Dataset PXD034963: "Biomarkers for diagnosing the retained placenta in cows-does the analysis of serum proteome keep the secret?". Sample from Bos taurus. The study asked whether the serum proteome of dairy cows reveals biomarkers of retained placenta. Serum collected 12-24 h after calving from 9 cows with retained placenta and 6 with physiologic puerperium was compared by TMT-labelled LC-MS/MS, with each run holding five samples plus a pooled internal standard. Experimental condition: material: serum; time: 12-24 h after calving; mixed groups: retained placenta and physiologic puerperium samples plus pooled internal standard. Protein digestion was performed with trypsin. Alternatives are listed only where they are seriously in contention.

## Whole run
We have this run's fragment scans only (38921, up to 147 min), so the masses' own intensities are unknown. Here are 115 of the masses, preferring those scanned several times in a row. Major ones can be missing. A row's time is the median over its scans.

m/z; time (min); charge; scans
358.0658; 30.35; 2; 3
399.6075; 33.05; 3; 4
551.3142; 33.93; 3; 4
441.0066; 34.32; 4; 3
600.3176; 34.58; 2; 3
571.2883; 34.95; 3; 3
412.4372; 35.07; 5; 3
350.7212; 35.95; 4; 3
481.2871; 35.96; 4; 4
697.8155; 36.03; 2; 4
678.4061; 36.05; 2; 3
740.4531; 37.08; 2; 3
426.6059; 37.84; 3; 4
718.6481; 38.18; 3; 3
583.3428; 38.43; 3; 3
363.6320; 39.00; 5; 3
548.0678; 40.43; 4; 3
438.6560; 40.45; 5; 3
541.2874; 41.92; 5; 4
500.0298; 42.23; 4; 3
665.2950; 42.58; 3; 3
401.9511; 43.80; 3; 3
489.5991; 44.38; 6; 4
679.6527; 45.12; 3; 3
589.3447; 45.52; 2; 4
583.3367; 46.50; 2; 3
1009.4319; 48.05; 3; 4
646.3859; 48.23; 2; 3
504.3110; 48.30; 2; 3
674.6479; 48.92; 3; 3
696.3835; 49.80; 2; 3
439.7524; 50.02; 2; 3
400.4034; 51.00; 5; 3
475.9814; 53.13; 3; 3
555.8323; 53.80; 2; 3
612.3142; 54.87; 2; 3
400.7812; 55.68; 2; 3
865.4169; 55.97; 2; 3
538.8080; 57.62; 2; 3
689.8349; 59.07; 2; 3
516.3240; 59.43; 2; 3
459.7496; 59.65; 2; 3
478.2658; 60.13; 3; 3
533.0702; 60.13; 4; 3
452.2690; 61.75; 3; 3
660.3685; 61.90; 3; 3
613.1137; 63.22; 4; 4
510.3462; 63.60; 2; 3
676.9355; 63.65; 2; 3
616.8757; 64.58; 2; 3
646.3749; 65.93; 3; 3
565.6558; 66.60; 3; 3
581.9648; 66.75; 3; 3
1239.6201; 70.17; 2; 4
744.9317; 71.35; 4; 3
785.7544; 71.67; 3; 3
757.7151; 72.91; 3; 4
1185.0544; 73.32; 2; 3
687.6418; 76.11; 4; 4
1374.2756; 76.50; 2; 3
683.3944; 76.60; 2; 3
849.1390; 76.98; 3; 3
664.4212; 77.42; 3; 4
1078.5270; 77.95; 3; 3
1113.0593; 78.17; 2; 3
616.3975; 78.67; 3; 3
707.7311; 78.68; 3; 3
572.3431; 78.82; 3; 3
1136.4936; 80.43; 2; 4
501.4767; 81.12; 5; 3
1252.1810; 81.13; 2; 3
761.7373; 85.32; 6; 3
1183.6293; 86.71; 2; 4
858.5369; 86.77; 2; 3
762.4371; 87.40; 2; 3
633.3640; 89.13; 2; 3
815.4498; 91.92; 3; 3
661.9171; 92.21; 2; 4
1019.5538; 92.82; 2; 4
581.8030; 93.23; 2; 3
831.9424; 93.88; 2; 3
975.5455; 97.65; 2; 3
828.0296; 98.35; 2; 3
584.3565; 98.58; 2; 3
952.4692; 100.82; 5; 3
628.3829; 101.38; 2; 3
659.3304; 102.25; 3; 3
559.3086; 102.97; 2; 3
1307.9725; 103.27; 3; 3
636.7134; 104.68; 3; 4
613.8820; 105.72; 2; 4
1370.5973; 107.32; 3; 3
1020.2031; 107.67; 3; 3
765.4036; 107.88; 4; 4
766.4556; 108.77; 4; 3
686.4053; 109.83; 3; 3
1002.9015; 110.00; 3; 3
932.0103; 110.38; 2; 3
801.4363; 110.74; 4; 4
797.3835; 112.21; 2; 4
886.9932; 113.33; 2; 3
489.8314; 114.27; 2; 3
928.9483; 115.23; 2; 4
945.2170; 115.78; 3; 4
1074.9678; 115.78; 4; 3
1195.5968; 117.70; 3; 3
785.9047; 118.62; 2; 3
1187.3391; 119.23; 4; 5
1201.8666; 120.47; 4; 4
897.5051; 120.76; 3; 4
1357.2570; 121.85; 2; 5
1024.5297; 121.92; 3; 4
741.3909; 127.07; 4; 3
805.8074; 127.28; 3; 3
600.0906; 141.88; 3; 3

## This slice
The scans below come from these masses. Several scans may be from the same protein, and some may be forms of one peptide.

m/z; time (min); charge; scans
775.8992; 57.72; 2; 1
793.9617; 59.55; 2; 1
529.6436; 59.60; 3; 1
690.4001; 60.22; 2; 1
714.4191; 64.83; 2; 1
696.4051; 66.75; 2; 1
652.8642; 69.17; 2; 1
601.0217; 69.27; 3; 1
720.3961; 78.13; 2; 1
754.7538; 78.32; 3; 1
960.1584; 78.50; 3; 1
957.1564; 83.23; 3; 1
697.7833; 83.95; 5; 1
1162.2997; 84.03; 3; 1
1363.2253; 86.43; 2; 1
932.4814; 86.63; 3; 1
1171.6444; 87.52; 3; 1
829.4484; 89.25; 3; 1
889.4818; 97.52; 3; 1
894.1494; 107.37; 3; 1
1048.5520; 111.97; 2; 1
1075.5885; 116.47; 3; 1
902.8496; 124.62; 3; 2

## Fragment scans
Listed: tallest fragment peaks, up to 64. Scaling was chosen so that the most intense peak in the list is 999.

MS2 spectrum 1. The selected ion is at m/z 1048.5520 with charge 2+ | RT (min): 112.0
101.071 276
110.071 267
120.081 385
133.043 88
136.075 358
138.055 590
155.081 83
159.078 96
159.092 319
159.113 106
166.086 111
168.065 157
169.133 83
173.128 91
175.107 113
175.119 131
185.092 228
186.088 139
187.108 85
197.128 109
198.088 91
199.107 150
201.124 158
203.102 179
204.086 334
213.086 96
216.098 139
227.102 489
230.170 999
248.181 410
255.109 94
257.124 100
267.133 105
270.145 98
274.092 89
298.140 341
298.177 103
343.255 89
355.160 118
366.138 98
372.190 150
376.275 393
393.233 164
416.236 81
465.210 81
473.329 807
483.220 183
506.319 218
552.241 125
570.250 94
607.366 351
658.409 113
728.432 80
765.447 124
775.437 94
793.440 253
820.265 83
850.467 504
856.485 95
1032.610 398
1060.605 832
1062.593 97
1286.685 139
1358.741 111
Suggested sequence: [TMT6plex]-YLTWGPLPEAGQSVTTF (99%)
Assigned peaks:
mz,ion
230.170,intact tag
1060.605,b7
850.467,b5
1032.610,a7
120.081,imm. F
136.075,imm. Y
607.366,b3
298.140,int PEA
159.092,imm. W
101.071,imm. Q
793.440,b4
506.319,b2
483.220,int PEAGQ
393.233,b1
372.190,int GQSV
765.447,a4
355.160,int PEAG
166.086,y1
267.133,y2
257.124,int AGQ
775.437,b4-H2O
570.250,int PEAGQS

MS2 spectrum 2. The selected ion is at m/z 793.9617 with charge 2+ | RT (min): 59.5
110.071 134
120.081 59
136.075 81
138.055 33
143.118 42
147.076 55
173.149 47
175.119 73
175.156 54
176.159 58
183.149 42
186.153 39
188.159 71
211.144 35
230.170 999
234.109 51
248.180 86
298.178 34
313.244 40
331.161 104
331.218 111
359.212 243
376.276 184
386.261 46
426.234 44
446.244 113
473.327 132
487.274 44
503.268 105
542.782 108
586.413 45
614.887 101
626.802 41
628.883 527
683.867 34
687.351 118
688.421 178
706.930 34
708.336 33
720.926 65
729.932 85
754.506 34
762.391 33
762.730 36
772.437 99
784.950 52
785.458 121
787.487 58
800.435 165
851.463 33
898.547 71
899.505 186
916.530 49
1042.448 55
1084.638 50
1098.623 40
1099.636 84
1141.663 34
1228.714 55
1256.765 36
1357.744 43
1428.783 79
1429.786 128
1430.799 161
Suggested sequence: [TMT6plex]-ESGPSLVK[TMT6plex]PSQ (99%)
Assigned peaks:
mz,ion
230.170,intact tag
628.883,b8^2
359.212,b1
899.505,b7
688.421,y4
800.435,b6
687.351,b5
446.244,b2
331.218,a1
503.268,b3
331.161,y3
772.437,a6
720.926,b10^2
787.487,y5
147.076,y1
1228.714,y10
784.950,p-H2O^2
234.109,y2
1256.765,b8
298.178,int PSL
754.506,int PSLVK[TMT6plex]

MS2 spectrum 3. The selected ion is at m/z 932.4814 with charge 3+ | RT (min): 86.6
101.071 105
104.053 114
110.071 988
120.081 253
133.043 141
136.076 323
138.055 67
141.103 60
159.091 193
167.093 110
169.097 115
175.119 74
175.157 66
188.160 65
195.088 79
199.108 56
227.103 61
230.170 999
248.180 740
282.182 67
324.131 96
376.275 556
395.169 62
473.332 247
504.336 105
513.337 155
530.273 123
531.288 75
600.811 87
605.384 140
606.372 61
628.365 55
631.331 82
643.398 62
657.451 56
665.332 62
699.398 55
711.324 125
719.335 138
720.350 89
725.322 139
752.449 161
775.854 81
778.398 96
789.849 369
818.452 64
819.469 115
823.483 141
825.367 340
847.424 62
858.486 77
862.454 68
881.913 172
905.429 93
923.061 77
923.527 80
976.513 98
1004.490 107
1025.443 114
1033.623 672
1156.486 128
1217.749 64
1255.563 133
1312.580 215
Suggested sequence: [TMT6plex]-QGDTFSC[Carbamidomethyl]MVGHEALPLAFTQK[TMT6plex] (99%)
Assigned peaks:
mz,ion
230.170,intact tag
110.071,imm. H
1033.623,y7
376.275,y1
789.849,b12^2
825.367,b13^2
120.081,imm. F
1312.580,b10
881.913,b14^2
752.449,y4
823.483,y5
133.043,imm. C(cam)
605.384,y3
725.322,b11^2
1255.563,b9
1156.486,b8
530.273,b3
1025.443,b7
104.053,imm. M
167.093,int GH-CO
101.071,imm. Q
504.336,y2
778.398,b5
324.131,int GHE
631.331,b4
195.088,int GH
282.182,int ALP
1217.749,y9
847.424,b6-H2O
395.169,int GHEA

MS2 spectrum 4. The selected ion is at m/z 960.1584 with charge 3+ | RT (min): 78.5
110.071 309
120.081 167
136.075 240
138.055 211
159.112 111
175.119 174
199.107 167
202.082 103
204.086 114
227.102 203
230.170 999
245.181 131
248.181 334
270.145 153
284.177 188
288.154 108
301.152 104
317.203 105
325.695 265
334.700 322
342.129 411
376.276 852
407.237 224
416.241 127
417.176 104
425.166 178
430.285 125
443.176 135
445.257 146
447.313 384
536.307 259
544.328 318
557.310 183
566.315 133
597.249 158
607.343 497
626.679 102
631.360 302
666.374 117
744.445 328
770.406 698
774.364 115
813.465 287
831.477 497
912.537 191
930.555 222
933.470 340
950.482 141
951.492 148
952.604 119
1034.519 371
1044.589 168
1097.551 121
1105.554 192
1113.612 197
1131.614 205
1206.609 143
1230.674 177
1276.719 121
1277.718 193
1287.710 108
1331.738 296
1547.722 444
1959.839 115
Suggested sequence: [TMT6plex]-SQVSLSVSNVTPEDTATYYC[Carbamidomethyl]AK[TMT6plex] (98%)
Assigned peaks:
mz,ion
230.170,intact tag
376.276,y1
770.406,y4
607.343,y3
831.477,b6
1547.722,y11
342.129,int PED
447.313,y2
1034.519,y6
933.470,y5
744.445,b5
544.328,b3
631.360,b4
1331.738,b11
813.465,b6-H2O
136.075,imm. Y
930.555,b7
1131.614,b9
227.102,int PE
1113.612,b9-H2O
1105.554,y7
912.537,b7-H2O
1230.674,b10
199.107,int TP
270.145,int SLS-H2O
445.257,b2
1206.609,y8
443.176,int TPED
430.285,y2-NH3
774.364,y11^2
288.154,int SLS
317.203,b1
301.152,int VSN
202.082,int SN

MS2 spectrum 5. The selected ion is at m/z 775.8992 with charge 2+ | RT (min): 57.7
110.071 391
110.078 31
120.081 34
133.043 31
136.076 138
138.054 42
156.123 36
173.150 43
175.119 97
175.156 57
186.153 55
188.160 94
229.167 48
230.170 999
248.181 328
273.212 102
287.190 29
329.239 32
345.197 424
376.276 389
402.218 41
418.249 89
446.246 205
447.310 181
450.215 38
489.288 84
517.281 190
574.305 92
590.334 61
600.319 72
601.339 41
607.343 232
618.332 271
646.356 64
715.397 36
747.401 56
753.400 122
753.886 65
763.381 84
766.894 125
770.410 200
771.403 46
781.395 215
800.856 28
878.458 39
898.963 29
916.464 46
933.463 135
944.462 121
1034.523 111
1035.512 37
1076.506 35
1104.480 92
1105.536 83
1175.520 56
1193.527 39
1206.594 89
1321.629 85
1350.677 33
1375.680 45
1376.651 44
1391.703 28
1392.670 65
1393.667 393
Compared with scan 4, the neutral mass is about 1327.67 Da lighter. The peaks in common include scan 4's y1, y2, y3, y4, y5, y6, y7 and y8.
Suggested sequence: [TMT6plex]-DTATYYC[Carbamidomethyl]AK[TMT6plex] (99%)
Assigned peaks:
mz,ion
230.170,intact tag
345.197,b1
376.276,y1
618.332,b4
607.343,y3
781.395,b5
446.246,b2
770.410,y4
517.281,b3
447.310,y2
136.076,imm. Y
933.463,y5
766.894,p-H2O^2
753.400,a5
944.462,b6
1034.523,y6
1104.480,b7
418.249,a2
1206.594,y8
763.381,b5-H2O
489.288,a3
1105.536,y7
600.319,b4-H2O
590.334,a4
1175.520,b8
916.464,a6
133.043,imm. C(cam)

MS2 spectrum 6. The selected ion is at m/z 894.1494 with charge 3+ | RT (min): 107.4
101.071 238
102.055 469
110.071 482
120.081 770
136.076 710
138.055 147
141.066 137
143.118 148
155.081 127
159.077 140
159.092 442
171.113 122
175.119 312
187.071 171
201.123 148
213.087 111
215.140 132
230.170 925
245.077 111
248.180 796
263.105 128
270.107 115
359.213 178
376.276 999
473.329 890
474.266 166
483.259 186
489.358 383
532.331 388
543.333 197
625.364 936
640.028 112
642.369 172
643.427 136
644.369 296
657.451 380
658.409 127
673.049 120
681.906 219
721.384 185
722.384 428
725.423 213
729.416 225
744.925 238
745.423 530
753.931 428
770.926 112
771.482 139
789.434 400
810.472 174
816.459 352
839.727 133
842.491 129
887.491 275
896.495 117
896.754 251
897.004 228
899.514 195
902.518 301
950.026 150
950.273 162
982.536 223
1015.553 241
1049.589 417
Suggested sequence: [TMT6plex]-ALEC[Carbamidomethyl]LGGVSISGRTDYN[Deamidated]PALK[TMT6plex] (30%) or [TMT6plex]-ALEC[Carbamidomethyl]LGGVSISGRTDYNPALK[TMT6plex] as its M+1 isotope (15%)
Assigned peaks (top candidate):
mz,ion
376.276,y1
230.170,intact tag
136.076,imm. Y
102.055,imm. E
489.358,y2
657.451,y4
816.459,b5
543.333,b3

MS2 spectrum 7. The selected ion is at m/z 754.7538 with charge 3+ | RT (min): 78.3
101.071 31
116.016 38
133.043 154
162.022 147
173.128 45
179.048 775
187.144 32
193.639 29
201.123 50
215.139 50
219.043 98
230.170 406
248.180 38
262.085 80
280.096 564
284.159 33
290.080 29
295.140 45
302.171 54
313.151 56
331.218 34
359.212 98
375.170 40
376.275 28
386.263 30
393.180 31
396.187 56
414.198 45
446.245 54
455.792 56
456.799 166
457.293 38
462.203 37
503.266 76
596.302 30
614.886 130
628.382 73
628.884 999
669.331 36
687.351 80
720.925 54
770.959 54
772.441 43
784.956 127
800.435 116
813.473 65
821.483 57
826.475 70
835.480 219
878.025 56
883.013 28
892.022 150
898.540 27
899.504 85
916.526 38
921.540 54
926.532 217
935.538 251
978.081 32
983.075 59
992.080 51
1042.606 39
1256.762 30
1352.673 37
Against scan 2, this peptide measures about 675.33 Da heavier. Shared peaks include that scan's b2, b3, b5, b6, b7, b8, b8^2 and b10^2.
Suggested sequence: [TMT6plex]-ESGPSLVK[TMT6plex]PSQTLSLTC[Carbamidomethyl] (99%)
Assigned peaks:
mz,ion
628.884,b8^2
179.048,y1
280.096,y2
230.170,intact tag
935.538,b14^2
835.480,b12^2
926.532,b14-H2O^2
133.043,imm. C(cam)
892.022,b13^2
784.956,b11^2
800.435,b6
359.212,b1
899.504,b7
687.351,b5
262.085,y2-H2O
503.266,b3
826.475,b12-H2O^2
983.075,b15-H2O^2
313.151,int PSQ
446.245,b2
720.925,b10^2
302.171,int TLS
992.080,b15^2
215.139,int TL
201.123,int SL
414.198,int PSQT
173.128,int SL-CO
295.140,int PSQ-H2O
772.441,a6
375.170,y3-H2O
1042.606,b16^2
462.203,y4-H2O
331.218,a1
284.159,int TLS-H2O
187.144,int TL-CO
393.180,y3
101.071,imm. Q
1256.762,b8
883.013,b13-H2O^2

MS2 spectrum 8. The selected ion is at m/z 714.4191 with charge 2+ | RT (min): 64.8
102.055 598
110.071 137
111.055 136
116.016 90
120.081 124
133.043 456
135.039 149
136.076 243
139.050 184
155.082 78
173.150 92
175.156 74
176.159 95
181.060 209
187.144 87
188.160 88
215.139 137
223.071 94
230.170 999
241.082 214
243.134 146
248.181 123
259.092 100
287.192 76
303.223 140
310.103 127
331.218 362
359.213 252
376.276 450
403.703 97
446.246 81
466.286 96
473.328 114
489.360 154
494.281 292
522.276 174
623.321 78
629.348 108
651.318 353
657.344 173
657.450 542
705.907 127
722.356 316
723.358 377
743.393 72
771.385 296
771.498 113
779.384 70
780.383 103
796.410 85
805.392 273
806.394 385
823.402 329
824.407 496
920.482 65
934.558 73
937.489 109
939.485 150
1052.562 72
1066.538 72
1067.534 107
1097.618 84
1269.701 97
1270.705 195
Suggested sequence: [TMT6plex]-TYYNPALK[TMT6plex] (99%)
Assigned peaks:
mz,ion
230.170,intact tag
657.450,y4
376.276,y1
331.218,b1
771.385,b4
494.281,b2
136.076,imm. Y
657.344,b3
489.360,y2
939.485,b6
303.223,a1
705.907,p-NH3^2
771.498,y5
629.348,a3
466.286,a2
1097.618,y7
934.558,y6
1052.562,b7
743.393,a4

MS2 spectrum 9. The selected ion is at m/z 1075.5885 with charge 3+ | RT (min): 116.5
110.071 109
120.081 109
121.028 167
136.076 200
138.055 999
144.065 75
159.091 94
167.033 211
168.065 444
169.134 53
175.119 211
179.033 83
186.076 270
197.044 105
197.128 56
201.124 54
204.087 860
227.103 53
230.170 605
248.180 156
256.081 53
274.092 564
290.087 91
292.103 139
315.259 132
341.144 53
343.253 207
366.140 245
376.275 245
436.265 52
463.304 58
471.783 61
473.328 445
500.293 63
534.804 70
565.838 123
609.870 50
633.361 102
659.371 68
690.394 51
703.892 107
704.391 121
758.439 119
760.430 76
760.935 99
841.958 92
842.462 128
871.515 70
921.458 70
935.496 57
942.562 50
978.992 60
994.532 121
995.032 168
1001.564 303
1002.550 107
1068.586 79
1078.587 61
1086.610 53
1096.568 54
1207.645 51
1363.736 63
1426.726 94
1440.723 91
Suggested sequence: [TMT6plex]-NFPAVLAGSLYTMSSQLTLPASLC[Carbamidomethyl]PK[TMT6plex] (90%)
Assigned peaks:
mz,ion
230.170,intact tag
473.328,y2
1001.564,y7
376.275,y1
136.076,imm. Y
758.439,b5
120.081,imm. F
633.361,y3
871.515,b6
659.371,b4
1086.610,b9
942.562,b7

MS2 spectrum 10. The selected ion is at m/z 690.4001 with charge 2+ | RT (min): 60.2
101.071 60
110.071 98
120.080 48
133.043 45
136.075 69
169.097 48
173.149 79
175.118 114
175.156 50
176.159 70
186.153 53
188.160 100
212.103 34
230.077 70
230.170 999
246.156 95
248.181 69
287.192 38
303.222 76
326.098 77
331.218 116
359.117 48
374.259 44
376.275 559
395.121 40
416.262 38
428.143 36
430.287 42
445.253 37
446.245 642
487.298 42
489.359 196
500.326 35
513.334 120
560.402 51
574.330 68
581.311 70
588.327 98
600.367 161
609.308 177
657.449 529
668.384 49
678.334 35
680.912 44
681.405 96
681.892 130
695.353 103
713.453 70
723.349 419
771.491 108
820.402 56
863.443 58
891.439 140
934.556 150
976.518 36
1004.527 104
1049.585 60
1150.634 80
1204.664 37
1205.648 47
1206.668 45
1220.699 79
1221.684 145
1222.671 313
Suggested sequence: [TMT6plex]-TDYNPALK[TMT6plex] (99%)
Assigned peaks:
mz,ion
230.170,intact tag
446.245,b2
376.275,y1
657.449,y4
723.349,b4
489.359,y2
609.308,b3
934.556,y6
891.439,b6
681.892,p-NH3^2
331.218,b1
771.491,y5
1004.527,b7
695.353,a4
303.222,a1
581.311,a3
136.075,imm. Y
1049.585,y7
863.443,a6
820.402,b5
560.402,y3
169.097,int PA
212.103,int NP

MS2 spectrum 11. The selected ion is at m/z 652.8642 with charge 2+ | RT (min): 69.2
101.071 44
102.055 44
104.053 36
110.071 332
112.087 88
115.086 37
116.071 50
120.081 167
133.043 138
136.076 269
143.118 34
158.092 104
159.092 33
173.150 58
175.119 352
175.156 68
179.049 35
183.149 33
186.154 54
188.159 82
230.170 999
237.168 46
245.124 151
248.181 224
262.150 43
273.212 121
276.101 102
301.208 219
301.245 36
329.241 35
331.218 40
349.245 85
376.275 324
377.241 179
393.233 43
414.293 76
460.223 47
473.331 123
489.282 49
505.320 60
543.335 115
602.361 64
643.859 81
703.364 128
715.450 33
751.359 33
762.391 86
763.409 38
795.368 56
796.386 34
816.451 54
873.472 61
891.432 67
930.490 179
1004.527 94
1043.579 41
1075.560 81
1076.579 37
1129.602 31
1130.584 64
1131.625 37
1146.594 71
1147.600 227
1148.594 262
Suggested sequence: [TMT6plex]-ALEC[Carbamidomethyl]LGGISR (99%)
Assigned peaks:
mz,ion
230.170,intact tag
175.119,y1
301.208,b1
930.490,b7
245.124,y2-NH3
133.043,imm. C(cam)
703.364,b4
273.212,a1
543.335,b3
158.092,y1-NH3
1004.527,y9
112.087,imm. R-NH3
762.391,y7
643.859,p-H2O^2
414.293,b2
891.432,y8
602.361,y6
873.472,b6
816.451,b5
489.282,y5
102.055,imm. E
262.150,y2
1043.579,b8

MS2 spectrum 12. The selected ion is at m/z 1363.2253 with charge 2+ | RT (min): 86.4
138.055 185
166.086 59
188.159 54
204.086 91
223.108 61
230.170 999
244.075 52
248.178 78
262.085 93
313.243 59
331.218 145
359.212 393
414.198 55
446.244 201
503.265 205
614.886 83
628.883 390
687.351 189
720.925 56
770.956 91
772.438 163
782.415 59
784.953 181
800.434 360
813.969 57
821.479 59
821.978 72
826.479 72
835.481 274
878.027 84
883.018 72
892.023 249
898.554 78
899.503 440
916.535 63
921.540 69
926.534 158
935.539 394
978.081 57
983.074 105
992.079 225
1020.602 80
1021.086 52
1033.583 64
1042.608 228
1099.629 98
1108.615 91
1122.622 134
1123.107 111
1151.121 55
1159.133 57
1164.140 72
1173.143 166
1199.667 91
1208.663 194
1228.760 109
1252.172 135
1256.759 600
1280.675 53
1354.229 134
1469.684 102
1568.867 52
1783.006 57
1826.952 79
Against scan 7, this peptide measures about 463.20 Da heavier. The peaks in common include scan 7's b7, b8, b11^2, b12^2, b13^2, b14^2, b15^2 and b16^2.
Suggested sequence: [TMT6plex]-ESGPSLVK[TMT6plex]PSQTLSLTC[Carbamidomethyl]TASGF (99%)
Assigned peaks:
mz,ion
230.170,intact tag
1256.759,b8
899.503,b7
935.539,b14^2
359.212,b1
800.434,b6
835.481,b12^2
892.023,b13^2
1042.608,b16^2
992.079,b15^2
503.265,b3
446.244,b2
1208.663,b19^2
687.351,b5
784.953,b11^2
1173.143,b18^2
772.438,a6
926.534,b14-H2O^2
331.218,a1
1252.172,b20^2
1122.622,b17^2
1354.229,p-H2O^2
1228.760,a8
983.074,b15-H2O^2
1469.684,y14
262.085,int TC[Carbamidomethyl]
1199.667,b19-H2O^2
1826.952,y15
883.018,b13-H2O^2
1164.140,b18-H2O^2
826.479,b12-H2O^2
223.108,y2
782.415,b6-H2O
166.086,y1
414.198,int PSQT
1280.675,b21^2
244.075,int TC[Carbamidomethyl]-H2O

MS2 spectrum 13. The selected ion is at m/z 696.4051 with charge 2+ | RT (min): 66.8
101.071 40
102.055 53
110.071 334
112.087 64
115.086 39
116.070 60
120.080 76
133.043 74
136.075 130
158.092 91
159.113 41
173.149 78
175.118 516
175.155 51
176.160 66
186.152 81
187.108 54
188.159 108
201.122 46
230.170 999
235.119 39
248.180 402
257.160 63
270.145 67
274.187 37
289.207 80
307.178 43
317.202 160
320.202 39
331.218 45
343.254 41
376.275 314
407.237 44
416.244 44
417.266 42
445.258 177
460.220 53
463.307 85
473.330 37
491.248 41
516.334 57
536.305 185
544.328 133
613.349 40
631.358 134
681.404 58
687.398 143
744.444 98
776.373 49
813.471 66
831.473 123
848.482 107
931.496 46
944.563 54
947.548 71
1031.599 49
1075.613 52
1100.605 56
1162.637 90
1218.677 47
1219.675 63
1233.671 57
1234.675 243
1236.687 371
Suggested sequence: [TMT6plex]-SQVSLSVRSVT (99%)
Assigned peaks:
mz,ion
230.170,intact tag
445.258,b2
317.202,b1
687.398,p-H2O^2
631.358,b4
544.328,b3
831.473,b6
848.482,y8
744.444,b5
289.207,a1
947.548,y9
813.471,b6-H2O
112.087,imm. R-NH3
516.334,a3
102.055,y1-H2O
1075.613,y10
201.122,y2-H2O
417.266,a2
101.071,imm. Q
613.349,b4-H2O

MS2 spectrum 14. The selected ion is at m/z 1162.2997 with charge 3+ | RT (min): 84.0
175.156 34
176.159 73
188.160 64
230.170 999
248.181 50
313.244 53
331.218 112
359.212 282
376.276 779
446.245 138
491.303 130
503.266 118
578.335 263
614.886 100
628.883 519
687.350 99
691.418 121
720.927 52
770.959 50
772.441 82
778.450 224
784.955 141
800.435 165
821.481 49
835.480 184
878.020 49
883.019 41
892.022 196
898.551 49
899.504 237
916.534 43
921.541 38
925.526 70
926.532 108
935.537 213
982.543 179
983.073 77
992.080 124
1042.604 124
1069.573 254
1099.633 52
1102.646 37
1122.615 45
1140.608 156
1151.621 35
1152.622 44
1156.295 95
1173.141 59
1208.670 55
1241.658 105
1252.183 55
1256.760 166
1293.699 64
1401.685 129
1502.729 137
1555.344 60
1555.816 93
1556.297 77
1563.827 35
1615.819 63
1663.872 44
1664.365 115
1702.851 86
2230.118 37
Compared with scan 12, the neutral mass is about 759.44 Da heavier. Shared peaks include that scan's b13^2, b14^2, b15^2, b16^2, b17^2, b18^2, b19^2 and b20^2. Moved by the same mass: that scan's y1 to 925.526 (y6 here), y2 to 982.543 (y7 here).
Suggested sequence: [TMT6plex]-ESGPSLVK[TMT6plex]PSQTLSLTC[Carbamidomethyl]TASGFSLSDK[TMT6plex] (99%)
Assigned peaks:
mz,ion
230.170,intact tag
376.276,y1
628.883,b8^2
359.212,b1
578.335,y3
1069.573,y8
899.504,b7
778.450,y5
935.537,b14^2
892.022,b13^2
835.480,b12^2
982.543,y7
1256.760,b8
800.435,b6
1140.608,y9
784.955,b11^2
446.245,b2
1502.729,y12
491.303,y2
1401.685,y11
992.080,b15^2
1042.604,b16^2
691.418,y4
503.266,b3
331.218,a1
926.532,b14-H2O^2
1241.658,y10
687.350,b5
1156.295,p-H2O^3
1702.851,y14
772.441,a6
983.073,b15-H2O^2
925.526,y6
1293.699,y20^2
1615.819,y13
1173.141,b18^2
1252.183,b20^2
1208.670,b19^2
720.927,b10^2
1122.615,b17^2
883.019,b13-H2O^2
1563.827,y26^2

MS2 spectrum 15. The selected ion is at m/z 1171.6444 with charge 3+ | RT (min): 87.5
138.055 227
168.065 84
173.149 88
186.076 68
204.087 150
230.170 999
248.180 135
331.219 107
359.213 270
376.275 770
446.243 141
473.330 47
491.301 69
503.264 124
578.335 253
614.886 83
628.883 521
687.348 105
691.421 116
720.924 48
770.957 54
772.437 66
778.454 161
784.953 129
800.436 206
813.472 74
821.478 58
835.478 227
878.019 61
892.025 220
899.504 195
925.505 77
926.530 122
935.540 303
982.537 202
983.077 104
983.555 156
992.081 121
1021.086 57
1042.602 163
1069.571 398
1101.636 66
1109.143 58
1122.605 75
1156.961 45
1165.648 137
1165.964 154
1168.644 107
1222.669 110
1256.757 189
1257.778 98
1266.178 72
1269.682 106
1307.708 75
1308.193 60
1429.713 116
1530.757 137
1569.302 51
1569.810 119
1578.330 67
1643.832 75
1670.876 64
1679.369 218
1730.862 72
Against scan 7, the neutral mass is about 1250.67 Da heavier. Recurring here: scan 7's b8^2, b10^2, b11^2, b12^2, b13^2, b14^2, b15^2 and b16^2. Shifted by that mass: scan 7's y1 to 1429.713 (y11 here), y2 to 1530.757 (y12 here), y3 to 1643.832 (y13 here).
Suggested sequence: [TMT6plex]-ESGPSLVK[TMT6plex]PSQTLSLTC[Carbamidomethyl]TVSGFSLSDK[TMT6plex] (99%)
Assigned peaks:
mz,ion
230.170,intact tag
376.275,y1
628.883,b8^2
1069.571,y8
935.540,b14^2
359.213,b1
578.335,y3
835.478,b12^2
892.025,b13^2
800.436,b6
982.537,y7
899.504,b7
1256.757,b8
1042.602,b16^2
778.454,y5
983.555,b15-NH3^2
1165.964,p-NH3^3
446.243,b2
1165.648,p-H2O^3
1530.757,y12
784.953,b11^2
503.264,b3
926.530,b14-H2O^2
992.081,b15^2
1569.810,b26^2+i
1429.713,y11
691.421,y4
1222.669,b19^2
331.219,a1
1168.644,y9
1269.682,y10
687.348,b5
983.077,b15-H2O^2
925.505,y6
1307.708,y20^2
1643.832,y13
1122.605,b17^2
1266.178,b20^2
1730.862,y14
491.301,y2
772.437,a6
1569.302,b26^2
720.924,b10^2

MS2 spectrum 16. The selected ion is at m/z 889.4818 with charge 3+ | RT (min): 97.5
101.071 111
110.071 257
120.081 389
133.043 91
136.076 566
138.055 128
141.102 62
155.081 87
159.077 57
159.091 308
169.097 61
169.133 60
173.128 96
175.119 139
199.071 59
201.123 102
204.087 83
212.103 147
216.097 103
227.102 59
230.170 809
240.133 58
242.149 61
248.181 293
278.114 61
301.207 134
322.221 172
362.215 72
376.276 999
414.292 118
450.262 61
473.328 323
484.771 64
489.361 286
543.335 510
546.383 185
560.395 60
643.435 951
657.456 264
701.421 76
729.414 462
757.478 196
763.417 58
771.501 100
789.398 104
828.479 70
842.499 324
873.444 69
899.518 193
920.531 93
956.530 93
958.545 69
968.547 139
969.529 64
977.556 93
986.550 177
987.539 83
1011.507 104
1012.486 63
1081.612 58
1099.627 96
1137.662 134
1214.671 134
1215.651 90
Suggested sequence: [TMT6plex]-ALEWLGSIDTGGNTAYNQGLK[TMT6plex] (99%)
Assigned peaks:
mz,ion
376.276,y1
230.170,intact tag
136.076,imm. Y
543.335,b3
729.414,b4
842.499,b5
159.091,imm. W
489.361,y2
899.518,b6
546.383,y3
986.550,b7
968.547,b7-H2O
301.207,b1
1214.671,b9
414.292,b2
101.071,imm. Q
216.097,int NT
201.123,int SI
1099.627,b8
173.128,int SI-CO
701.421,a4
278.114,int YN
159.077,int TG

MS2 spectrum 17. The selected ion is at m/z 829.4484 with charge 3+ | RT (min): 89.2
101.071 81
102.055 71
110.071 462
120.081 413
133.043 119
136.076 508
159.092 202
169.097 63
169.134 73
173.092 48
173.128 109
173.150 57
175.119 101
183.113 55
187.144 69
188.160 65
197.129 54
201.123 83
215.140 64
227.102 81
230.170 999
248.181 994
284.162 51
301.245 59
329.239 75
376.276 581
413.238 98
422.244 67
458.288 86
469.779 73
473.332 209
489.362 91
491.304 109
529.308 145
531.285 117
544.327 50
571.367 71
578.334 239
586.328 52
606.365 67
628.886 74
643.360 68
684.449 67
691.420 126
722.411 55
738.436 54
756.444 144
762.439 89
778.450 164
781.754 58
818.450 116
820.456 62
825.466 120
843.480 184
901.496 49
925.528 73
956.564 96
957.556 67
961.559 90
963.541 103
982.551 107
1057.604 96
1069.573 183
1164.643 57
Relative to scan 15, the neutral mass is about 1026.59 Da lighter. Shared peaks include scan 15's y1, y2, y3, y4, y5, y7 and y8.
Suggested sequence: [TMT6plex]-PSQTLSLTC[Carbamidomethyl]TVSGFSLSDK[TMT6plex] (99%)
Assigned peaks:
mz,ion
230.170,intact tag
376.276,y1
120.081,imm. F
578.334,y3
843.480,b6
1069.573,y8
778.450,y5
756.444,b5
691.420,y4
825.466,b6-H2O
133.043,imm. C(cam)
491.304,y2
982.551,y7
956.564,b7
1057.604,b8
101.071,imm. Q
925.528,y6
643.360,b4
738.436,b5-H2O

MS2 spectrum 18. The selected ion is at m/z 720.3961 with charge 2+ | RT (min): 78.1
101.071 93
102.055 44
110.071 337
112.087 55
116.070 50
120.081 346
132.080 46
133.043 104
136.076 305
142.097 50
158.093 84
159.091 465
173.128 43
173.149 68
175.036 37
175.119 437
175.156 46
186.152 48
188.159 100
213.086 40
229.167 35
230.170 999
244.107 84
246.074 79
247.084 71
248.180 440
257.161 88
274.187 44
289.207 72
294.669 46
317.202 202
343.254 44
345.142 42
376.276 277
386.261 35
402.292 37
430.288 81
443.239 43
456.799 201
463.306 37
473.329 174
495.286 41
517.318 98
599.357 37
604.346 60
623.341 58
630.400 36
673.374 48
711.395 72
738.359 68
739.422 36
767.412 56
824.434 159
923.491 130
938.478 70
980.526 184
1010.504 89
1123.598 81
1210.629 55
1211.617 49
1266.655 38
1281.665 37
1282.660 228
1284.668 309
Suggested sequence: [TMT6plex]-SLSSYGVGWVR (99%)
Assigned peaks:
mz,ion
230.170,intact tag
159.091,imm. W
175.119,y1
136.076,imm. Y
317.202,b1
980.526,b8
824.434,b6
923.491,b7
517.318,b3
1010.504,y9
257.161,y2-NH3
158.093,y1-NH3
430.288,b2
1123.598,y10
711.395,p-H2O^2
289.207,a1
604.346,b4
767.412,b5
112.087,imm. R-NH3
673.374,y6
274.187,y2
443.239,y3-NH3
402.292,a2
739.422,a5

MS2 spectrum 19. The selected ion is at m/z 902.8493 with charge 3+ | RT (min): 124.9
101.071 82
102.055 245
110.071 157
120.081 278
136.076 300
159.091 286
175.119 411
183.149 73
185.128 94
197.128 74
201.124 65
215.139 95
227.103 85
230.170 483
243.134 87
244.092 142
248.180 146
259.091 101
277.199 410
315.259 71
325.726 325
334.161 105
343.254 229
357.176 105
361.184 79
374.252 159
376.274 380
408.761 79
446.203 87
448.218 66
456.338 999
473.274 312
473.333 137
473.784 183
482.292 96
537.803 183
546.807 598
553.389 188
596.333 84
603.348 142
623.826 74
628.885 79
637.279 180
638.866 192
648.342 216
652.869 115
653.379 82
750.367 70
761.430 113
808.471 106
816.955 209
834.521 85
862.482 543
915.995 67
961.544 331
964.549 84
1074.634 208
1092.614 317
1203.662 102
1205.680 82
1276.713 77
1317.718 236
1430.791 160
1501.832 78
Suggested sequence: [TMT6plex]-LLPPPSEELALNELVTLTC[Carbamidomethyl]LVR (99%)
Assigned peaks:
mz,ion
456.338,b2
862.482,y7
230.170,intact tag
175.119,y1
961.544,y8
1092.614,b8
102.055,imm. E
1317.718,y11
343.254,b1
648.342,y5
1074.634,y9
553.389,b3
637.279,int PPPSEE
1430.791,y12
761.430,y6
357.176,int LNE
1203.662,y10
834.521,b6
1205.680,b9
1501.832,y13
1276.713,b10
315.259,a1

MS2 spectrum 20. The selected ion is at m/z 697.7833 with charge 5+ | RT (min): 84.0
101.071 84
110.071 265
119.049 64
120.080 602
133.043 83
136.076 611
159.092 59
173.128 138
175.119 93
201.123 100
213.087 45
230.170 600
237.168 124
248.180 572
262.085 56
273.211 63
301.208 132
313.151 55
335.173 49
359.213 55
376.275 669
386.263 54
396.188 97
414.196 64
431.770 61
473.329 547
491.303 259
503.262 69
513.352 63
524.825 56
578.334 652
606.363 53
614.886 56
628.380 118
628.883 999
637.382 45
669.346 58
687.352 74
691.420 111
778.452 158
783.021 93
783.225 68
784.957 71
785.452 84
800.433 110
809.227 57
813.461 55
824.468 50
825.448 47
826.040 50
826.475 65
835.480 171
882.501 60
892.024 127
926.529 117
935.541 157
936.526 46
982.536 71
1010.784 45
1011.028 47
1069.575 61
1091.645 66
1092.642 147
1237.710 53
Same neutral mass as scan 14, at another charge and at about the same time. The peaks in common include scan 14's b14^2, y1, y2, y3, y4, y5, y7 and y8.
Suggested sequence: [TMT6plex]-ESGPSLVK[TMT6plex]PSQTLSLTC[Carbamidomethyl]TASGFSLSDK[TMT6plex] (99%)
Assigned peaks:
mz,ion
628.883,b8^2
376.275,y1
578.334,y3
120.080,imm. F
230.170,intact tag
491.303,y2
835.480,b12^2
778.452,y5
935.541,b14^2
173.128,int SL-CO
892.024,b13^2
926.529,b14-H2O^2
691.420,y4
800.433,b6
201.123,int SL
101.071,imm. Q
785.452,b11^2+i
133.043,imm. C(cam)
687.352,b5
784.957,b11^2
982.536,y7
503.262,b3
826.475,b12-H2O^2
414.196,int PSQT
1069.575,y8
669.346,b5-H2O
262.085,int TC[Carbamidomethyl]
359.213,b1
313.151,int PSQ

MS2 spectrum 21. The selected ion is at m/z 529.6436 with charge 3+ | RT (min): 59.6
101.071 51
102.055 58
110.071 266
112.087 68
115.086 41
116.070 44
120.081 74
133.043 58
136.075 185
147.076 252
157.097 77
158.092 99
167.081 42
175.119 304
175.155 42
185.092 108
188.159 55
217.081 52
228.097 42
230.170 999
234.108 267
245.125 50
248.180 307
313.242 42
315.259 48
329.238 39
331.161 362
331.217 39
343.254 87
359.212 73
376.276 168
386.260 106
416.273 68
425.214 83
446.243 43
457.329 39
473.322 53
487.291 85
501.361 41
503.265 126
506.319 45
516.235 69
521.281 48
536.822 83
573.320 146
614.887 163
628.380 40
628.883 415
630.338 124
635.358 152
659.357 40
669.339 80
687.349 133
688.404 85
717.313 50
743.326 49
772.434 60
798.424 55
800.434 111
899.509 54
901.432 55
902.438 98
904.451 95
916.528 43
The same neutral mass as scan 2, at another charge and at about the same time. Recurring here: scan 2's b3, b5, b6, b7, b8^2, y1, y2 and y3.
Suggested sequence: [TMT6plex]-ESGPSLVK[TMT6plex]PSQ (99%)
Assigned peaks:
mz,ion
230.170,intact tag
628.883,b8^2
331.161,y3
234.108,y2
147.076,y1
687.349,b5
503.265,b3
800.434,b6
669.339,b5-H2O
359.212,b1
772.434,a6
102.055,imm. E
899.509,b7
217.081,y2-NH3
101.071,imm. Q
446.243,b2
659.357,a5
331.217,a1

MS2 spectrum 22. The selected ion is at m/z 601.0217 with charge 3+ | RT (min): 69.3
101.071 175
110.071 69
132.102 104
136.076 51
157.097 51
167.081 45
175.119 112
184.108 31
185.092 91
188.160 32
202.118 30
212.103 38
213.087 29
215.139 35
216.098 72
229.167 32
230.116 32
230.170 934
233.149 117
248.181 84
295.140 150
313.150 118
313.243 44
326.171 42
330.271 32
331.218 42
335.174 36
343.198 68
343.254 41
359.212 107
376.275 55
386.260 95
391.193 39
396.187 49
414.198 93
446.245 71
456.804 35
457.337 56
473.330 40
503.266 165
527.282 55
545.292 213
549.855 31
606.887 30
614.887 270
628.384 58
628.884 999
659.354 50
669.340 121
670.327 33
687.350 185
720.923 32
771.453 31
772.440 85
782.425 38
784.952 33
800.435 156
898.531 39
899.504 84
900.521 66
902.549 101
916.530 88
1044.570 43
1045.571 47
Compared with scan 21, this peptide measures about 214.13 Da heavier. The peaks in common include that scan's b1, b2, b3, b5, b6, b7 and b8^2. Shifted by that mass: scan 21's y3 to 545.292 (y5 here).
Suggested sequence: [TMT6plex]-ESGPSLVK[TMT6plex]PSQTL (99%)
Assigned peaks:
mz,ion
628.884,b8^2
230.170,intact tag
545.292,y5
687.350,b5
101.071,imm. Q
503.266,b3
800.435,b6
295.140,int PSQ-H2O
669.340,b5-H2O
313.150,int PSQ
233.149,y2
359.212,b1
132.102,y1
902.549,y6
414.198,int PSQT
185.092,int PS
772.440,a6
899.504,b7
216.098,int SQ
446.245,b2
343.198,y3-H2O
527.282,y5-H2O
157.097,int PS-CO
659.354,a5
167.081,int PS-H2O
331.218,a1
782.425,b6-H2O
215.139,y2-H2O
784.952,b11^2
720.923,b10^2

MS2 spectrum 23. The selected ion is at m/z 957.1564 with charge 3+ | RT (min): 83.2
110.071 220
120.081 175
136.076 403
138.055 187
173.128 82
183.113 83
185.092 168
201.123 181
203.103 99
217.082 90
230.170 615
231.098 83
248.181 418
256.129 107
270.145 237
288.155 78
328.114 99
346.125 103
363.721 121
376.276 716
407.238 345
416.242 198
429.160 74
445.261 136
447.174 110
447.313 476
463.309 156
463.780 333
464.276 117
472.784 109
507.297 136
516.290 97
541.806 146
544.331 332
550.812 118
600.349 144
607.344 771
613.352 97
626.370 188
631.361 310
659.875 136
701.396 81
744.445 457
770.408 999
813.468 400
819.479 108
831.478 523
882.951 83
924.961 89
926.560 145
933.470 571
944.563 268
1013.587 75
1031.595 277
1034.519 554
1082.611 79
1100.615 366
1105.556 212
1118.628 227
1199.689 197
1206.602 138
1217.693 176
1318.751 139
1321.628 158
Relative to scan 5, the neutral mass is about 1318.66 Da heavier. The peaks in common include scan 5's y1, y2, y3, y4, y5, y6, y7 and y8.
Suggested sequence: [TMT6plex]-SQVSLSLSSVTTEDTATYYC[Carbamidomethyl]AK[TMT6plex] (99%)
Assigned peaks:
mz,ion
770.408,y4
607.344,y3
376.276,y1
230.170,intact tag
933.470,y5
1034.519,y6
831.478,b6
447.313,y2
744.445,b5
136.076,imm. Y
813.468,b6-H2O
1100.615,b9-H2O
544.331,b3
631.361,b4
1031.595,b8
944.563,b7
270.145,int SLS-H2O
1118.628,b9
1105.556,y7
1199.689,b10-H2O
201.123,int SL
1217.693,b10
185.092,int TT-H2O
1321.628,y9
926.560,b7-H2O
1318.751,b11
1206.602,y8
445.261,b2
447.174,int TTED
346.125,int TED
328.114,int TED-H2O
203.103,int TT
613.352,b4-H2O
217.082,int DT
231.098,int TE
183.113,int SL-H2O
173.128,int SL-CO
288.155,int SLS
1013.587,b8-H2O

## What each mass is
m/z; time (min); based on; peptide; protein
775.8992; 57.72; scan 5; [TMT6plex]-DTATYYC[Carbamidomethyl]AK[TMT6plex]; Ig-like domain-containing protein (A5D7Q2)
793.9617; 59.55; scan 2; [TMT6plex]-ESGPSLVK[TMT6plex]PSQ; Ig-like domain-containing protein (A5D7Q2)
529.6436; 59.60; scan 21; [TMT6plex]-ESGPSLVK[TMT6plex]PSQ; Ig-like domain-containing protein (A5D7Q2)
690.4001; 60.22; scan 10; [TMT6plex]-TDYNPALK[TMT6plex]; a variant or close relative of Ig-like domain-containing protein (A5D7Q2)
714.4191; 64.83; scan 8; [TMT6plex]-TYYNPALK[TMT6plex]; a variant or close relative of Ig-like domain-containing protein (A5D7Q2)
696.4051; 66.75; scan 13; [TMT6plex]-SQVSLSVRSVT; a variant or close relative of Ig-like domain-containing protein (A5D7Q2)
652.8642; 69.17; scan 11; [TMT6plex]-ALEC[Carbamidomethyl]LGGISR; a variant or close relative of Ig-like domain-containing protein (A5D7Q2)
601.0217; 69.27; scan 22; [TMT6plex]-ESGPSLVK[TMT6plex]PSQTL; Ig-like domain-containing protein (A5D7Q2)
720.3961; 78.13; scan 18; [TMT6plex]-SLSSYGVGWVR; a variant or close relative of Ig-like domain-containing protein (A5D7Q2)
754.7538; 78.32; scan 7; [TMT6plex]-ESGPSLVK[TMT6plex]PSQTLSLTC[Carbamidomethyl]; Ig-like domain-containing protein (A5D7Q2)
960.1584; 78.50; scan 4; [TMT6plex]-SQVSLSVSNVTPEDTATYYC[Carbamidomethyl]AK[TMT6plex]; a variant or close relative of Ig-like domain-containing protein (A5D7Q2)
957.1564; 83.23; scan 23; [TMT6plex]-SQVSLSLSSVTTEDTATYYC[Carbamidomethyl]AK[TMT6plex]; Ig-like domain-containing protein (A5D7Q2)
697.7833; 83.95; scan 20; [TMT6plex]-ESGPSLVK[TMT6plex]PSQTLSLTC[Carbamidomethyl]TASGFSLSDK[TMT6plex]; a variant or close relative of Ig-like domain-containing protein (A5D7Q2)
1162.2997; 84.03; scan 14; [TMT6plex]-ESGPSLVK[TMT6plex]PSQTLSLTC[Carbamidomethyl]TASGFSLSDK[TMT6plex]; a variant or close relative of Ig-like domain-containing protein (A5D7Q2)
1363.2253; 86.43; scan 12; [TMT6plex]-ESGPSLVK[TMT6plex]PSQTLSLTC[Carbamidomethyl]TASGF; Ig-like domain-containing protein (A5D7Q2)
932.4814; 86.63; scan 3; [TMT6plex]-QGDTFSC[Carbamidomethyl]MVGHEALPLAFTQK[TMT6plex]; Ig-like domain-containing protein (A5D7Q2)
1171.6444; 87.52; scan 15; [TMT6plex]-ESGPSLVK[TMT6plex]PSQTLSLTC[Carbamidomethyl]TVSGFSLSDK[TMT6plex]; a variant or close relative of Ig-like domain-containing protein (A5D7Q2)
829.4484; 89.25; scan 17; [TMT6plex]-PSQTLSLTC[Carbamidomethyl]TVSGFSLSDK[TMT6plex]; a variant or close relative of Ig-like domain-containing protein (A5D7Q2)
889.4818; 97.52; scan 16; [TMT6plex]-ALEWLGSIDTGGNTAYNQGLK[TMT6plex]; a variant or close relative of Ig-like domain-containing protein (A5D7Q2)
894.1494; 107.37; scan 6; [TMT6plex]-ALEC[Carbamidomethyl]LGGVSISGRTDYN[Deamidated]PALK[TMT6plex] (only a guess); a variant or close relative of Ig-like domain-containing protein (A5D7Q2), if the peptide is right
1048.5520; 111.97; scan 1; [TMT6plex]-YLTWGPLPEAGQSVTTF; Ig-like domain-containing protein (A5D7Q2)
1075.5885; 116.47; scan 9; [TMT6plex]-NFPAVLAGSLYTMSSQLTLPASLC[Carbamidomethyl]PK[TMT6plex]; Ig-like domain-containing protein (A5D7Q2)
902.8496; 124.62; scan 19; [TMT6plex]-LLPPPSEELALNELVTLTC[Carbamidomethyl]LVR; Ig-like domain-containing protein (A5D7Q2)

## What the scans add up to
- Scans 1, 2, 3, 4, 5, 7, 8, 9, 10, 11, 12, 13, 14, 15, 16, 17, 18, 19, 20, 21, 22 and 23: 20 peptides of Ig-like domain-containing protein (A5D7Q2) or of its close relatives. Scan 6 may belong here too.